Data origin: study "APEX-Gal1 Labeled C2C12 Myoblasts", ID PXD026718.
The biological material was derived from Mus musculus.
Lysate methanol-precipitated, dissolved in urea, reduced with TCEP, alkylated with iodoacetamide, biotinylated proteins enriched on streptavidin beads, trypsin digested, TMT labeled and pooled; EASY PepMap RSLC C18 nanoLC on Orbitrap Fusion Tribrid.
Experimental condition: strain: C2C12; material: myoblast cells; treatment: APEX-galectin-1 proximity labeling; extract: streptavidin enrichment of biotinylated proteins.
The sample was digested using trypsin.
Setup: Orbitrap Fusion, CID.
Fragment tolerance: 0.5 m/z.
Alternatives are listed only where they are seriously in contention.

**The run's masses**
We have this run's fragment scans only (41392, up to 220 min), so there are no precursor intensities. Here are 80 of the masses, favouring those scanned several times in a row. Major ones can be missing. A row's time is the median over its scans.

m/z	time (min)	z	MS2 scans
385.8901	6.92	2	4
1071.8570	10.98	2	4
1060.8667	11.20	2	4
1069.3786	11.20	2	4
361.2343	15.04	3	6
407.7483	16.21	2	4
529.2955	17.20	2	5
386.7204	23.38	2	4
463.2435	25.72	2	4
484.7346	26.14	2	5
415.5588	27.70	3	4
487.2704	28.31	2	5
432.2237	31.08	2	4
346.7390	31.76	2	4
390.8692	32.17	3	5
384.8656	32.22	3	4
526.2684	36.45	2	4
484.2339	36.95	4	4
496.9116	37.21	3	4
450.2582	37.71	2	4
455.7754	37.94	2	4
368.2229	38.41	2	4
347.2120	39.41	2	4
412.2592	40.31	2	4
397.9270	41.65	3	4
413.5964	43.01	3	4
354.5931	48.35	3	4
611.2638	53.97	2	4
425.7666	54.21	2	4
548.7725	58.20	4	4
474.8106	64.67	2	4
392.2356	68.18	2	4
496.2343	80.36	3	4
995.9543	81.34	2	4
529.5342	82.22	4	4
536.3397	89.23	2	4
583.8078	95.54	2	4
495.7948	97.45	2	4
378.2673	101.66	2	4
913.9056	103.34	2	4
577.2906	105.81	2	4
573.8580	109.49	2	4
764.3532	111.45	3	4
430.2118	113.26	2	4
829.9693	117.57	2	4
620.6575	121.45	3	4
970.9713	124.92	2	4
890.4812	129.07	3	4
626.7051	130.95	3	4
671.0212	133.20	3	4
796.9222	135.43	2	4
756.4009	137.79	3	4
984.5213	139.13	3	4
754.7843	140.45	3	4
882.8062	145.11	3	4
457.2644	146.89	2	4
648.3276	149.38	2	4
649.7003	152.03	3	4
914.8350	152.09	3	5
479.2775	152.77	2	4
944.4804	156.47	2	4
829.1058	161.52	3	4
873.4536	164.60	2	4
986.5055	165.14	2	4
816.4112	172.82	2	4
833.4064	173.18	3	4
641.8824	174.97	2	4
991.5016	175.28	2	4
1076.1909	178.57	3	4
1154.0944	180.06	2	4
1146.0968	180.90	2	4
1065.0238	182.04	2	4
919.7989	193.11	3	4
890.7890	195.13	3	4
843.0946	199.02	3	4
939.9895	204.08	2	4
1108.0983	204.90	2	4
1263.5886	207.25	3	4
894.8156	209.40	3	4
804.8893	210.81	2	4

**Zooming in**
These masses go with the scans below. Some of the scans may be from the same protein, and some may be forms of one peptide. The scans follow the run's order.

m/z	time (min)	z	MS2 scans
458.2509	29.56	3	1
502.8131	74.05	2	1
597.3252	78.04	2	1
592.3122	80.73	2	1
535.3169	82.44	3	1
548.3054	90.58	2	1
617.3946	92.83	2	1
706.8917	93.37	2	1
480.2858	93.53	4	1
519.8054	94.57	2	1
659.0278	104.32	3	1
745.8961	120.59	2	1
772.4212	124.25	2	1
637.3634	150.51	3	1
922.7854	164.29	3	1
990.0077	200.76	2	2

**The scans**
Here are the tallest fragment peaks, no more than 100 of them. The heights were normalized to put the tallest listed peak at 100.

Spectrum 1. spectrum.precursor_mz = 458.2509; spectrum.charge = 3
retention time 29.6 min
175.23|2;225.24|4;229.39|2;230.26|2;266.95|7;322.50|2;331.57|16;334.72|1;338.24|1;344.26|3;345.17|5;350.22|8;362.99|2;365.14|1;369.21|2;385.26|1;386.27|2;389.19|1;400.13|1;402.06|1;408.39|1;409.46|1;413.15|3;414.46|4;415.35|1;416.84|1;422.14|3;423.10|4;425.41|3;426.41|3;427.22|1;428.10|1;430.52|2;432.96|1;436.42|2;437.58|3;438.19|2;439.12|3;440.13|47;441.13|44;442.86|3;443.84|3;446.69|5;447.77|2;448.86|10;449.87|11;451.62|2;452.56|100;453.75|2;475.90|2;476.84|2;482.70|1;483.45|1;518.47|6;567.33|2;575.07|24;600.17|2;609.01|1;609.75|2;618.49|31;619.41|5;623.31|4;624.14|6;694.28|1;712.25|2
Possible sequences:
1) HSLASTDEK[+229.1629]R | 99%
Peak labels: y3^2+ 331.57 | y7^2+ 518.47 | y8^2+ 575.07 | y9^2+ 618.49 | b2 225.24 | b7 712.25 | p-H2O^3+ 452.56

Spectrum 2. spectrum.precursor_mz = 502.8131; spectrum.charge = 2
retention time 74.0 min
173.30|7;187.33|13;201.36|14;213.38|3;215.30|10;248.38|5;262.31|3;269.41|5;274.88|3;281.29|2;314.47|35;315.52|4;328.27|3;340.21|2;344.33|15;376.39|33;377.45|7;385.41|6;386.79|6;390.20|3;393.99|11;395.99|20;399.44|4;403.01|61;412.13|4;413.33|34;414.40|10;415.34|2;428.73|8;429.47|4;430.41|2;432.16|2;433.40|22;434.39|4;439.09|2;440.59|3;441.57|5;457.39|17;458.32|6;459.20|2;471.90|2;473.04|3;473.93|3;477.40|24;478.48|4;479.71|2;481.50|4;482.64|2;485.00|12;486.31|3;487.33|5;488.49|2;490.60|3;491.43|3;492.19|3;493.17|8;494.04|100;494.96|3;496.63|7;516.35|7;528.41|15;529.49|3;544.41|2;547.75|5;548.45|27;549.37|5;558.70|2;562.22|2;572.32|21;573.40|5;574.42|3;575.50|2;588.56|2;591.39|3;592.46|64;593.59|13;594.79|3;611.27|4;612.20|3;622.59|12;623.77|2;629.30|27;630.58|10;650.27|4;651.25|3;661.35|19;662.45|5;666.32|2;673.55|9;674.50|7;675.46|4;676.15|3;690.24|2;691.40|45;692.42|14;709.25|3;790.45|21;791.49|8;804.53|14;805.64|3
Possible sequences:
1) SIIVDTK[+229.1629] | 99%
Peak labels: y1 376.39 | y2 477.40 | y3 592.46 | y4 691.40 | y5 804.53 | y5^2+ 403.01 | b3 314.47 | b4 413.33 | b5 528.41 | b6 629.30 | y5-H2O^2+ 393.99 | a2 173.30 | p-H2O^2+ 494.04 | y1 iso1 377.45 | b4 iso1 414.40 | y2 iso1 478.48 | b5 iso1 529.49 | y3 iso1 593.59 | y4 iso1 692.42 | y5 iso1 805.64

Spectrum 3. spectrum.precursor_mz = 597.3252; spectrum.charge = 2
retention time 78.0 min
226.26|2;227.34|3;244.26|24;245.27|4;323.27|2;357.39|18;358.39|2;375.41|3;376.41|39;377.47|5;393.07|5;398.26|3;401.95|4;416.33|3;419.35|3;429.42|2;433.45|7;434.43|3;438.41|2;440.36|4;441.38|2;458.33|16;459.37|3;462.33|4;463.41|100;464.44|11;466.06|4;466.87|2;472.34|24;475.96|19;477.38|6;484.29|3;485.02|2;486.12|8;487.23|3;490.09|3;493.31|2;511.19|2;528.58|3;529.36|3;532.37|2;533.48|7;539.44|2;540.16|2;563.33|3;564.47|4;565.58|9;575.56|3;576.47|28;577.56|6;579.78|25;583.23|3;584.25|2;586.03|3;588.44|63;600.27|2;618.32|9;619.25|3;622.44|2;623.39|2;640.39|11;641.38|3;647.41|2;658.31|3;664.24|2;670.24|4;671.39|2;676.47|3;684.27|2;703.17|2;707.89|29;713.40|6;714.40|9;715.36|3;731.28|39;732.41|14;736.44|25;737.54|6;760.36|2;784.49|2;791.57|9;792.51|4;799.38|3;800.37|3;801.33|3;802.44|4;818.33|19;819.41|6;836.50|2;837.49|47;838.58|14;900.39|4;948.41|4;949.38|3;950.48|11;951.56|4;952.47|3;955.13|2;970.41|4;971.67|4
Possible sequences:
1) DQITC[+57.0215]ISK[+229.1629] | 99%
Peak labels: y1 376.41 | y2 463.41 | y3 576.47 | y4 736.44 | y5 837.49 | y6 950.48 | y6^2+ 475.96 | b2 244.26 | b3 357.39 | b4 458.33 | b5 618.32 | b6 731.28 | b7 818.33 | b4-H2O 440.36 | b6-H2O 713.40 | b6-NH3 714.40 | b7-H2O 800.37 | p-H2O^2+ 588.44 | y1 iso1 377.47 | b4 iso1 459.37 | y2 iso1 464.44 | y3 iso1 577.56 | b5 iso1 619.25 | b6-NH3 iso1 715.36 | b6 iso1 732.41 | y4 iso1 737.54 | y5 iso1 838.58 | y6 iso1 951.56

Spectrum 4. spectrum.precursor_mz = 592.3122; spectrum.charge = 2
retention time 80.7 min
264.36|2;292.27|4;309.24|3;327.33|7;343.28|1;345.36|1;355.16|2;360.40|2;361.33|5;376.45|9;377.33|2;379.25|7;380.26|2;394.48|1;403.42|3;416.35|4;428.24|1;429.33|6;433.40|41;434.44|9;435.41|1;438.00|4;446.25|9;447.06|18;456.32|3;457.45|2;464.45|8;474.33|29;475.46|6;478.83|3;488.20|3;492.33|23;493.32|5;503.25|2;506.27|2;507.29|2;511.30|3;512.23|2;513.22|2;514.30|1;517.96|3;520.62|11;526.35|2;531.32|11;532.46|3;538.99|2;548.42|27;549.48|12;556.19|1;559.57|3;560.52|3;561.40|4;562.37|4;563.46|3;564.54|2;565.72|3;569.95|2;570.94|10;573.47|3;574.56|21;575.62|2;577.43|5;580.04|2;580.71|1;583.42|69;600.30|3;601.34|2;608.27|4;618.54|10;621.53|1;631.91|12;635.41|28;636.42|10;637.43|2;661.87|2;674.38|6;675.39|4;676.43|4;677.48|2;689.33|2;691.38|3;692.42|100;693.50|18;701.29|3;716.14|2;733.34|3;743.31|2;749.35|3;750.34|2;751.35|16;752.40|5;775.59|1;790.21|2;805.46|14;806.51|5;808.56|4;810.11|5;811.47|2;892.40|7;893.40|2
Possible sequences:
1) SGFSLGSDGK[+229.1629] | 99%
Peak labels: y1 376.45 | y2 433.40 | y3 548.42 | y4 635.41 | y5 692.42 | y6 805.46 | y7^2+ 447.06 | y8^2+ 520.62 | b3 292.27 | b4 379.25 | b5 492.33 | b7 636.42 | b8 751.35 | y2-NH3 416.35 | b4-H2O 361.33 | b5-H2O 474.33 | b6-H2O 531.32 | b8-H2O 733.34 | p-H2O^2+ 583.42 | y1 iso1 377.33 | b4 iso1 380.26 | y2 iso1 434.44 | b5-H2O iso1 475.46 | b5 iso1 493.32 | b6-H2O iso1 532.46 | y3 iso1 549.48 | b7 iso1 637.43 | y5 iso1 693.50 | b8 iso1 752.40 | y6 iso1 806.51

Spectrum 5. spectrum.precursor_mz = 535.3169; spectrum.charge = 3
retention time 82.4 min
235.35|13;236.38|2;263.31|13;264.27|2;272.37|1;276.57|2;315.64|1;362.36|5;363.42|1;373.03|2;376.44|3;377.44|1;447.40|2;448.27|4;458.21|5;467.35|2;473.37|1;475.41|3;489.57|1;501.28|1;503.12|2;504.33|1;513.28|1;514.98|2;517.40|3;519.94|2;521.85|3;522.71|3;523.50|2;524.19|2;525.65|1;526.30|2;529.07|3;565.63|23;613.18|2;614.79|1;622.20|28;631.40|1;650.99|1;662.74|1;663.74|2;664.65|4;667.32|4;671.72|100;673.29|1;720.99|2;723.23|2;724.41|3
Possible sequences:
1) YVVISQGLDK[+229.1629]PR | 99%
Peak labels: y7^2+ 521.85 | y8^2+ 565.63 | y9^2+ 622.20 | y10^2+ 671.72 | b2 263.31 | b3 362.36 | b4 475.41 | a2 235.35 | b3 iso1 363.42

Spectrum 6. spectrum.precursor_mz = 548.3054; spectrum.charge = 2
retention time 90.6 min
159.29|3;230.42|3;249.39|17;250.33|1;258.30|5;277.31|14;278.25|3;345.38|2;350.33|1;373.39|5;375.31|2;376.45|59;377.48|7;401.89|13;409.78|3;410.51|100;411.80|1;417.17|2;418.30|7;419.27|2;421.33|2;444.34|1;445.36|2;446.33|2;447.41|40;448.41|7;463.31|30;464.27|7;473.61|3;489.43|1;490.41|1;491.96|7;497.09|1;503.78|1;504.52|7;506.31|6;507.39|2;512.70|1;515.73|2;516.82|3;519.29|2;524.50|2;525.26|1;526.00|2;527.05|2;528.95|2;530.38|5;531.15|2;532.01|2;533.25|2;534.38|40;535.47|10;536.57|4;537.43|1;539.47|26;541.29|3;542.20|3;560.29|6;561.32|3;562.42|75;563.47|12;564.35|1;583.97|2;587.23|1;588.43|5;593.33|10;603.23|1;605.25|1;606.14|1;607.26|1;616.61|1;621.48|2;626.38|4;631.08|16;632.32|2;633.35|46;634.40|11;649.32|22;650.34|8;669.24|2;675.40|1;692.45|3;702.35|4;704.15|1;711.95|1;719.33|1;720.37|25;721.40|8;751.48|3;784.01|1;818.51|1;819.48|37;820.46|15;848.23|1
Possible sequences:
1) LYWADAK[+229.1629] | 99%
Peak labels: y1 376.45 | y2 447.41 | y3 562.42 | y4 633.35 | y5 819.48 | y5^2+ 410.51 | y6^2+ 491.96 | b2 277.31 | b3 463.31 | b4 534.38 | b5 649.32 | b6 720.37 | b6-H2O 702.35 | a4 506.31 | a6 692.45 | p-H2O^2+ 539.47 | immonium W 159.29 | y1 iso1 377.48 | y2 iso1 448.41 | b3 iso1 464.27 | b4 iso1 535.47 | y3 iso1 563.47 | y4 iso1 634.40 | b5 iso1 650.34 | b6 iso1 721.40 | y5 iso1 820.46

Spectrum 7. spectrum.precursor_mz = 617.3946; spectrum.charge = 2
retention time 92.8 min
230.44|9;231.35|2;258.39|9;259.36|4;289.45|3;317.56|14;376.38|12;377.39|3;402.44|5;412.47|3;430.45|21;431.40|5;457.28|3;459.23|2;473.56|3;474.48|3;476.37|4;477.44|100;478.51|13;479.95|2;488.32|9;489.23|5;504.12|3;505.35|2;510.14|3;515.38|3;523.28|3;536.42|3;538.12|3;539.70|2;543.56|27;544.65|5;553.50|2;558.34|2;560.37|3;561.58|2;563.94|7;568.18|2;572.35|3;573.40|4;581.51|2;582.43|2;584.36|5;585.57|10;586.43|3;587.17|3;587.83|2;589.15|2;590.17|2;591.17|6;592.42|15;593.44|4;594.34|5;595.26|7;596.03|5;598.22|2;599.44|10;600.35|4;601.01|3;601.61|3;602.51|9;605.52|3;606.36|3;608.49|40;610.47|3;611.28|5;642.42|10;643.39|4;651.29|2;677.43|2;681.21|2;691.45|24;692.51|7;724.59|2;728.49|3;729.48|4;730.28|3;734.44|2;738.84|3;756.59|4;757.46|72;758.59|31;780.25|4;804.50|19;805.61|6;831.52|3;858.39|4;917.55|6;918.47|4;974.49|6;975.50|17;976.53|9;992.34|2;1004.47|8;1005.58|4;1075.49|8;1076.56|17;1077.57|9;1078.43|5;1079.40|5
Compared with scan 2, the neutral mass is about 229.16 Da heavier. Shared peaks include that scan's y1, y2, y3, y4 and y5. Moved by the same mass: that scan's b3 to 543.56, b4 to 642.42, b5 to 757.46.
Possible sequences:
1) [+229.1629]-SIIVDTK[+229.1629] | 98%
Peak labels: y1 376.38 | y2 477.44 | y3 592.42 | y4 691.45 | y5 804.50 | b1 317.56 | b2 430.45 | b3 543.56 | b4 642.42 | b5 757.46 | a2 402.44 | a3 515.38 | p-H2O^2+ 608.49 | y1 iso1 377.39 | b2 iso1 431.40 | y2 iso1 478.51 | b3 iso1 544.65 | y3 iso1 593.44 | b4 iso1 643.39 | y4 iso1 692.51 | b5 iso1 758.59 | y5 iso1 805.61

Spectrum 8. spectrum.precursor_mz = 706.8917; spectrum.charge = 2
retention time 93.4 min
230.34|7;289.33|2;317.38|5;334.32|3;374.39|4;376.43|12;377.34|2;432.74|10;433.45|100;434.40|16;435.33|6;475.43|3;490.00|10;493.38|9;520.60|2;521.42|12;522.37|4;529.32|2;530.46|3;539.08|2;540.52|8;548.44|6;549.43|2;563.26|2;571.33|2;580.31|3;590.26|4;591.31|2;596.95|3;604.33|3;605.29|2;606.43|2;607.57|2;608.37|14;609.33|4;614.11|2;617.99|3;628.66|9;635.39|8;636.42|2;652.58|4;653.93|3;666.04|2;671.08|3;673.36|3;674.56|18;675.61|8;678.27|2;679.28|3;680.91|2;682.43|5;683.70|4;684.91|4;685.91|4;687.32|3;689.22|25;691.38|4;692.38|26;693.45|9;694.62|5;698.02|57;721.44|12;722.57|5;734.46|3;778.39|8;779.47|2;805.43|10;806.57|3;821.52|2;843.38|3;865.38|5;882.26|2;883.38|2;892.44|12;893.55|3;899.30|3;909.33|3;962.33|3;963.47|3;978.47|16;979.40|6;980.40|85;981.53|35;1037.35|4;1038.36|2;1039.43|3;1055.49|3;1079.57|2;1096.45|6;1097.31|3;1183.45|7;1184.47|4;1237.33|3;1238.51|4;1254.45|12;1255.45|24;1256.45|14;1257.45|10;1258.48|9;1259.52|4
Compared with scan 4, the neutral mass is about 229.16 Da heavier. Recurring here: scan 4's y1, y2, y3, y4, y5 and y6. Moved by the same mass: that scan's b3 to 521.42, b4 to 608.37, b5 to 721.44, b7 to 865.38, b8 to 980.40.
Possible sequences:
1) [+229.1629]-SGFSLGSDGK[+229.1629] | 99%
Peak labels: y1 376.43 | y2 433.45 | y3 548.44 | y4 635.39 | y5 692.38 | y6 805.43 | y7 892.44 | b1 317.38 | b2 374.39 | b3 521.42 | b4 608.37 | b5 721.44 | b6 778.39 | b7 865.38 | b8 980.40 | y9-NH3 1079.57 | b4-H2O 590.26 | a1 289.33 | a3 493.38 | a4 580.31 | p-H2O^2+ 698.02 | y1 iso1 377.34 | y2 iso1 434.40 | b3 iso1 522.37 | y3 iso1 549.43 | b4 iso1 609.33 | y4 iso1 636.42 | y5 iso1 693.45 | b5 iso1 722.57 | b6 iso1 779.47 | y6 iso1 806.57 | y7 iso1 893.55 | b8 iso1 981.53

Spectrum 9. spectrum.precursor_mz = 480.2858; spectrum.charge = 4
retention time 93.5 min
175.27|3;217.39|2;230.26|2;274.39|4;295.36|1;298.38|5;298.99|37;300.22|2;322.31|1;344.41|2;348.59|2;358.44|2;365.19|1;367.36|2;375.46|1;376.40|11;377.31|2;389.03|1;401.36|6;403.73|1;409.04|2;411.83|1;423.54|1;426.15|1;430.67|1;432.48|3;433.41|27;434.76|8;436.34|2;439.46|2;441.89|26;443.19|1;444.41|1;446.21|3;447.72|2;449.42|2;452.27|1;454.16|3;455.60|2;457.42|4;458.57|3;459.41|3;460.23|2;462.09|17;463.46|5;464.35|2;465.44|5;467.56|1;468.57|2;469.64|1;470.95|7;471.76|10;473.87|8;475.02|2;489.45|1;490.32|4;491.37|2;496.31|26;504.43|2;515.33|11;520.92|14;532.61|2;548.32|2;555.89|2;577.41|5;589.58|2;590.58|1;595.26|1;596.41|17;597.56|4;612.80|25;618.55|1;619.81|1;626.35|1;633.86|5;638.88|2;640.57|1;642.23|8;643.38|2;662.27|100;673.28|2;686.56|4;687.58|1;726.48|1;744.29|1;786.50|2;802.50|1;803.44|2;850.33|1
Possible sequences:
1) K[+229.1629]PEHELFLVYGK[+229.1629] | 50%
2) [+229.1629]-KPEHELFLVYGK[+229.1629] | 30%
These differ only in where the modification sits.
Peak labels (best match): y1 376.40 | y2 433.41 | y3 596.41 | y3^2+ 298.99 | b7^2+ 555.89 | b8^2+ 612.80 | b9^2+ 662.27 | b9^3+ 441.89 | b10^3+ 496.31 | b11^3+ or y11-H2O^3+ 515.33 | y1 iso1 377.31 | y3 iso1 597.56

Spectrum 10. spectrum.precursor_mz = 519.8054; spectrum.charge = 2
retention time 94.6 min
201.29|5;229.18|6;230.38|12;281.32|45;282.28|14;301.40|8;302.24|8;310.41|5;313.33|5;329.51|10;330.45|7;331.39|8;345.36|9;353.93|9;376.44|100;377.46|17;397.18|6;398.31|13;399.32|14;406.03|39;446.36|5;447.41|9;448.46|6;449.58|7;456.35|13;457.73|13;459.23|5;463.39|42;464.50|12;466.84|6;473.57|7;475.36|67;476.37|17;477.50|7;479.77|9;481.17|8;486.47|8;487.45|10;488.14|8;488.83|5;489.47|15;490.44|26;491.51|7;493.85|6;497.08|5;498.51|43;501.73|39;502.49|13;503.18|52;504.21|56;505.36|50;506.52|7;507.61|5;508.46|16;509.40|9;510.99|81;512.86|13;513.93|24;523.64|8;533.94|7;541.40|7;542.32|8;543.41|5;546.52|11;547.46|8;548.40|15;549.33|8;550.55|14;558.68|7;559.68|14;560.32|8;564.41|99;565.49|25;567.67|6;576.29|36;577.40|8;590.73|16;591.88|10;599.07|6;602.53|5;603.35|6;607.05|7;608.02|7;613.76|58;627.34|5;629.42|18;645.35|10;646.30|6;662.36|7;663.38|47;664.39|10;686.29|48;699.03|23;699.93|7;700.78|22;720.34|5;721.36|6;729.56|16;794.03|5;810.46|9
Possible sequences:
1) DIFVTSK[+229.1629] | 85%
Peak labels: y2 463.39 | y3 564.41 | y5 810.46 | y5^2+ 406.03 | b2 229.18 | b4 475.36 | b5 576.29 | y2-NH3 446.36 | a2 201.29 | y1 or b3 376.44 | y4 or b6 663.38 | p-H2O^2+ 510.99 | y2 iso1 464.50 | b4 iso1 476.37 | y3 iso1 565.49 | b5 iso1 577.40

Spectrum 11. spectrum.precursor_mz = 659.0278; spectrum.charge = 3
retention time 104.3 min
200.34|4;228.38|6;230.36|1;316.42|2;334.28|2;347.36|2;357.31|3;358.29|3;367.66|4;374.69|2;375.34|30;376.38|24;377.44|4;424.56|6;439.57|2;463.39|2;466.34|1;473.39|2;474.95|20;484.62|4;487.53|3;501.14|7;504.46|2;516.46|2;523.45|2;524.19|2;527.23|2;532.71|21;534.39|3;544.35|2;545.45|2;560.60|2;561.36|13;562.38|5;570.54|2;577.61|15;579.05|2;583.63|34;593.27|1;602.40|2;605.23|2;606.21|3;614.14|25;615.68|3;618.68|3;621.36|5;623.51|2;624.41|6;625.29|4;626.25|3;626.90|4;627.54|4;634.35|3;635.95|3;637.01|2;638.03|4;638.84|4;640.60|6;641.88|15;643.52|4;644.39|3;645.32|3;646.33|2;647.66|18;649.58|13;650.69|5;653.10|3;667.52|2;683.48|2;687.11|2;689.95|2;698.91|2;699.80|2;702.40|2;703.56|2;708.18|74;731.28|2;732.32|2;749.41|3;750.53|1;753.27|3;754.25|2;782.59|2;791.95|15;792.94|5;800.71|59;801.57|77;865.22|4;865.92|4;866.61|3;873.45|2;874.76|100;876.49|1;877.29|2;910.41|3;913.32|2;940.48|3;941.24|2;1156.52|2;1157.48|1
Possible sequences:
1) NLFWTSYDTNK[+229.1629]K[+229.1629] | 99%
Peak labels: y4^2+ 474.95 | y5^2+ 532.71 | y6^2+ 614.14 | y8^2+ 708.18 | y10^2+ 874.76 | y10^3+ 583.63 | b2 228.38 | b4 561.36 | b6 749.41 | b11^2+ 800.71 | y10-H2O^3+ 577.61 | b3-H2O 357.31 | b4-NH3 544.35 | a2 200.34 | b3 or b6^2+ 375.34 | b4 iso1 562.38 | b6 iso1 750.53

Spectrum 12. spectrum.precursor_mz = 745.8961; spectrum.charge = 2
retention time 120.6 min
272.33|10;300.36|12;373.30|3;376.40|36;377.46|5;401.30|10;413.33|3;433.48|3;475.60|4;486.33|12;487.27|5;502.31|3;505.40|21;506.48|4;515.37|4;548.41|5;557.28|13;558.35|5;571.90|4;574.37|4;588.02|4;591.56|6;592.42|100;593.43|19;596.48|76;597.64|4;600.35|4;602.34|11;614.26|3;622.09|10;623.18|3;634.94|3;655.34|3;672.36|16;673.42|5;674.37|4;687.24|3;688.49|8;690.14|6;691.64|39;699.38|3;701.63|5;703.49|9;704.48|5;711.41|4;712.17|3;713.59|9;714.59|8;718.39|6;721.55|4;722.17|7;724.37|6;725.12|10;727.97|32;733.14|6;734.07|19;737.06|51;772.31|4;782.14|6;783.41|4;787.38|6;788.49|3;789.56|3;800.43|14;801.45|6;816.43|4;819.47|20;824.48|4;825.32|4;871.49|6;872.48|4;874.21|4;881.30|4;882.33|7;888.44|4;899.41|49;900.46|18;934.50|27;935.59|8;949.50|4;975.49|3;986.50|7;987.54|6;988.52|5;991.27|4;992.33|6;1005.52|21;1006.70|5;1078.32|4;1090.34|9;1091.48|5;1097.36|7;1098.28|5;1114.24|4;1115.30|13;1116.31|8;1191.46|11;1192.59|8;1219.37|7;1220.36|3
Possible sequences:
1) LWWADQVSEK[+229.1629] | 99%
Peak labels: y1 376.40 | y2 505.40 | y3 592.42 | y4 691.64 | y5 819.47 | y6 934.50 | y7 1005.52 | y8 1191.46 | y8^2+ 596.48 | b2 300.36 | b3 486.33 | b4 557.28 | b5 672.36 | b6 800.43 | b7 899.41 | b8 986.50 | y3-H2O 574.37 | y5-H2O^2+ 401.30 | b6-NH3 783.41 | a2 272.33 | p-H2O^2+ 737.06 | y1 iso1 377.46 | y2 iso1 506.48 | b4 iso1 558.35 | y3 iso1 593.43 | b7 iso1 900.46 | y6 iso1 935.59 | y7 iso1 1006.70 | y8 iso1 1192.59

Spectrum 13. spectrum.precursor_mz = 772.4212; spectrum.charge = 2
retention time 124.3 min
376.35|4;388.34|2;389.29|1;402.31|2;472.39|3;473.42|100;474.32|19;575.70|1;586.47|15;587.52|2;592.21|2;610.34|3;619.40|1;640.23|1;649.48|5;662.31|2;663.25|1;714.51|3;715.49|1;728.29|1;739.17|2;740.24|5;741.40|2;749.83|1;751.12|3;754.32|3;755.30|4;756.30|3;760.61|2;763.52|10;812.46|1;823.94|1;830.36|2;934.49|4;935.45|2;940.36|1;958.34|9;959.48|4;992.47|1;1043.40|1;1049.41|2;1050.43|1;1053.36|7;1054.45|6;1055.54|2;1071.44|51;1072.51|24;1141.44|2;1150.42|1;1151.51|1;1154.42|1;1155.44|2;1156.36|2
Possible sequences:
1) VFFTDYGQIPK[+229.1629] | 99%
Peak labels: y1 376.35 | y2 473.42 | y3 586.47 | y4 714.51 | y6 934.49 | y9^2+ 649.48 | b5 610.34 | b8 958.34 | b9 1071.44 | b6-H2O 755.30 | p-H2O^2+ 763.52 | y2 iso1 474.32 | y3 iso1 587.52 | y4 iso1 715.49 | y6 iso1 935.45 | b8 iso1 959.48 | b9 iso1 1072.51

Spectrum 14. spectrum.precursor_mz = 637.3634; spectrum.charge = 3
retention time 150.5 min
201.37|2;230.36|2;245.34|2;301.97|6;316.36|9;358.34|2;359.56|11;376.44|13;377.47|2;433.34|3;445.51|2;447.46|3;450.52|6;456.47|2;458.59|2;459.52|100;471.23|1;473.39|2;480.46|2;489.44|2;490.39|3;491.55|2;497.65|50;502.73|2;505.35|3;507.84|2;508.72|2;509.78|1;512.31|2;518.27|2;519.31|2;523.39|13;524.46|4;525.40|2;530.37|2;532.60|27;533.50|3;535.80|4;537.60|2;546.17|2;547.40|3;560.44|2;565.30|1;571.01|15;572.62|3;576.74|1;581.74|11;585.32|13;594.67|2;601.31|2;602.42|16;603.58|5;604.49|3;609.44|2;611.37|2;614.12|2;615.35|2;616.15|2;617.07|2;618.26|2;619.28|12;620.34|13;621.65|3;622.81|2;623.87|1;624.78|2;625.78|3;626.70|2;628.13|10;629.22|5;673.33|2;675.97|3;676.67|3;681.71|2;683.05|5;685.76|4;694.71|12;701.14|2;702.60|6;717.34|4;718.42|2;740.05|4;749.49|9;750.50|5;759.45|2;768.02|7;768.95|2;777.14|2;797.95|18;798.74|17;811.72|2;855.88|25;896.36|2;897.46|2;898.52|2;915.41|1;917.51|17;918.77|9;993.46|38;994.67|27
Possible sequences:
1) SLDPFK[+229.1629]PFIIFSNR | 99%
Peak labels: y3 376.44 | y4 523.39 | y6 749.49 | y8 993.46 | y8^2+ 497.65 | y9^2+ 675.97 | y11^2+ 797.95 | y11^3+ 532.60 | y12^2+ 855.88 | y12^3+ 571.01 | b2 201.37 | b3 316.36 | b6 917.51 | b6^2+ 459.52 | b7^2+ 507.84 | b8^2+ 581.74 | b10^2+ 694.71 | b11^2+ 768.02 | y3-H2O 358.34 | y4-H2O 505.35 | y5-NH3 619.28 | y3 iso1 377.47 | y4 iso1 524.46 | y6 iso1 750.50

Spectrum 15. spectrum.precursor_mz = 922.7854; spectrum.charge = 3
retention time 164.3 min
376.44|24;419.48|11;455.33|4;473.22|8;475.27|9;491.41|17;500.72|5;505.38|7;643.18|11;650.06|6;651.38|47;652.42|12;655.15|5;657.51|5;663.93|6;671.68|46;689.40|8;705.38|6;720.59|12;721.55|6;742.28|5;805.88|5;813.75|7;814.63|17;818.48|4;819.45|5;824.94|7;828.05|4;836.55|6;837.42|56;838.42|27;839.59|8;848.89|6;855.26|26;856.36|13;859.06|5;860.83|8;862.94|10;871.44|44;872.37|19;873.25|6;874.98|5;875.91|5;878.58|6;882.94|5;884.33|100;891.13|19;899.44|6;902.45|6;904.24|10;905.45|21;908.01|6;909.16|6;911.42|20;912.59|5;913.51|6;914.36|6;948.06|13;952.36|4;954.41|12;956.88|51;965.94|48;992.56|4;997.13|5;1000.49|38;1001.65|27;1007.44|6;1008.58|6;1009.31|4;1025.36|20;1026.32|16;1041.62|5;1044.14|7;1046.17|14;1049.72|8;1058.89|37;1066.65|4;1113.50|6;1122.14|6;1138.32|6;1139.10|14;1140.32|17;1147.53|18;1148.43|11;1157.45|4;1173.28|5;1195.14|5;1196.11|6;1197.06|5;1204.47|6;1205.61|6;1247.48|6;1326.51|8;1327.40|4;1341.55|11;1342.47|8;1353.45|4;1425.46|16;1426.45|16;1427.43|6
Possible sequences:
1) TGLSNPDGLAVDWVGGNLYWC[+57.0215]DK[+229.1629] | 99%
Peak labels: y1 376.44 | y2 491.41 | y3 651.38 | y4 837.42 | y5 1000.49 | y6 1113.50 | y8^2+ 643.18 | y9 1341.55 | y9^2+ 671.68 | y12^2+ 871.44 | y14^2+ 956.88 | y16^2+ 1041.62 | y18^2+ 1147.53 | b8 742.28 | b9 855.26 | b11 1025.36 | b13 1326.51 | b18^2+ 884.33 | b19^2+ 965.94 | b20^2+ 1058.89 | y4-H2O 819.45 | b20-H2O^2+ 1049.72 | y3 iso1 652.42 | b9 iso1 856.36 | y5 iso1 1001.65 | b11 iso1 1026.32 | b13 iso1 1327.40 | y9 iso1 1342.47

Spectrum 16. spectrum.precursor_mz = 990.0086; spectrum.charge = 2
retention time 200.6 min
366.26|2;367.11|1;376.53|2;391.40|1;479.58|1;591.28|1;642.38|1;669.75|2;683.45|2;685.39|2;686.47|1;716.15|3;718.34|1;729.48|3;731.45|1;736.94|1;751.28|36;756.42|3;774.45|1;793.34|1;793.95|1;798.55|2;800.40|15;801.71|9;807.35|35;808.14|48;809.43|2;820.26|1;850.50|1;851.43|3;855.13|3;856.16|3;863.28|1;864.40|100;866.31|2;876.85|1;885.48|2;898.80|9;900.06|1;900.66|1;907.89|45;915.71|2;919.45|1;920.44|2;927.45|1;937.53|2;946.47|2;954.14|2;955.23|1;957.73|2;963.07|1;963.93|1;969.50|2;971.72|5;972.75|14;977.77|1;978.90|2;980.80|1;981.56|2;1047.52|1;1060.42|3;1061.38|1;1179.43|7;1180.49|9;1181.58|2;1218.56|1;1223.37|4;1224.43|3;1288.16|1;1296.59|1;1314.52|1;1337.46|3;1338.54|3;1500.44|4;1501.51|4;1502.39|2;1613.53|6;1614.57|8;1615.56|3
Possible sequences:
1) [+229.1629]-GVDLDAPYYNYIISF | 60%
Peak labels: y3 366.26 | y6 756.42 | y9 1179.43 | b5 729.48 | b6 800.40 | b8 1060.42 | b9 1223.37 | b10 1337.46 | b11 1500.44 | b12 1613.53 | b8 iso1 1061.38 | b9 iso1 1224.43 | b11 iso1 1501.51 | b12 iso1 1614.57

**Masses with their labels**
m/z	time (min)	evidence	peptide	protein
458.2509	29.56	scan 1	HSLASTDEK[+229.1629]R	Lrp1
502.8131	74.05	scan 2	SIIVDTK[+229.1629]	Lrp1
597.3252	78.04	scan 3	DQITC[+57.0215]ISK[+229.1629]	Lrp1
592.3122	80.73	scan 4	SGFSLGSDGK[+229.1629]	Lrp1
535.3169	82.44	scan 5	YVVISQGLDK[+229.1629]PR	Lrp1
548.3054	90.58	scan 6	LYWADAK[+229.1629]	Lrp1 (or a close relative)
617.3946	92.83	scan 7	[+229.1629]-SIIVDTK[+229.1629]	Lrp1
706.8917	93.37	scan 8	[+229.1629]-SGFSLGSDGK[+229.1629]	Lrp1
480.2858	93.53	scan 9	K[+229.1629]PEHELFLVYGK[+229.1629] (only a guess)	Lrp1, if the peptide is right
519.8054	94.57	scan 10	DIFVTSK[+229.1629]	Lrp1
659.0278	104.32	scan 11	NLFWTSYDTNK[+229.1629]K[+229.1629]	Lrp1
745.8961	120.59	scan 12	LWWADQVSEK[+229.1629]	Lrp1
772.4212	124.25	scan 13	VFFTDYGQIPK[+229.1629]	Lrp1
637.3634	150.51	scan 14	SLDPFK[+229.1629]PFIIFSNR	Lrp1
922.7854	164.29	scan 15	TGLSNPDGLAVDWVGGNLYWC[+57.0215]DK[+229.1629]	Lrp1
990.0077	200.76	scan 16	[+229.1629]-GVDLDAPYYNYIISF (uncertain)	Lrp1, if the peptide is right

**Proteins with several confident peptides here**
- Scans 1, 2, 3, 4, 5, 6, 7, 8, 10, 11, 12, 13, 14 and 15: 12 peptides of Prolow-density lipoprotein receptor-related protein 1 (Lrp1, Q91ZX7). These scans cover residues 37-44, 338-348, 509-518, 691-697, 1264-1277, 1672-1683, 1800-1809, 2001-2012, 3100-3122, 3182-3188, 4060-4066 and 4520-4529 of its 4545 residues. 1 of the peptides could also come from a close relative. Scans 9 and 16 may belong here too.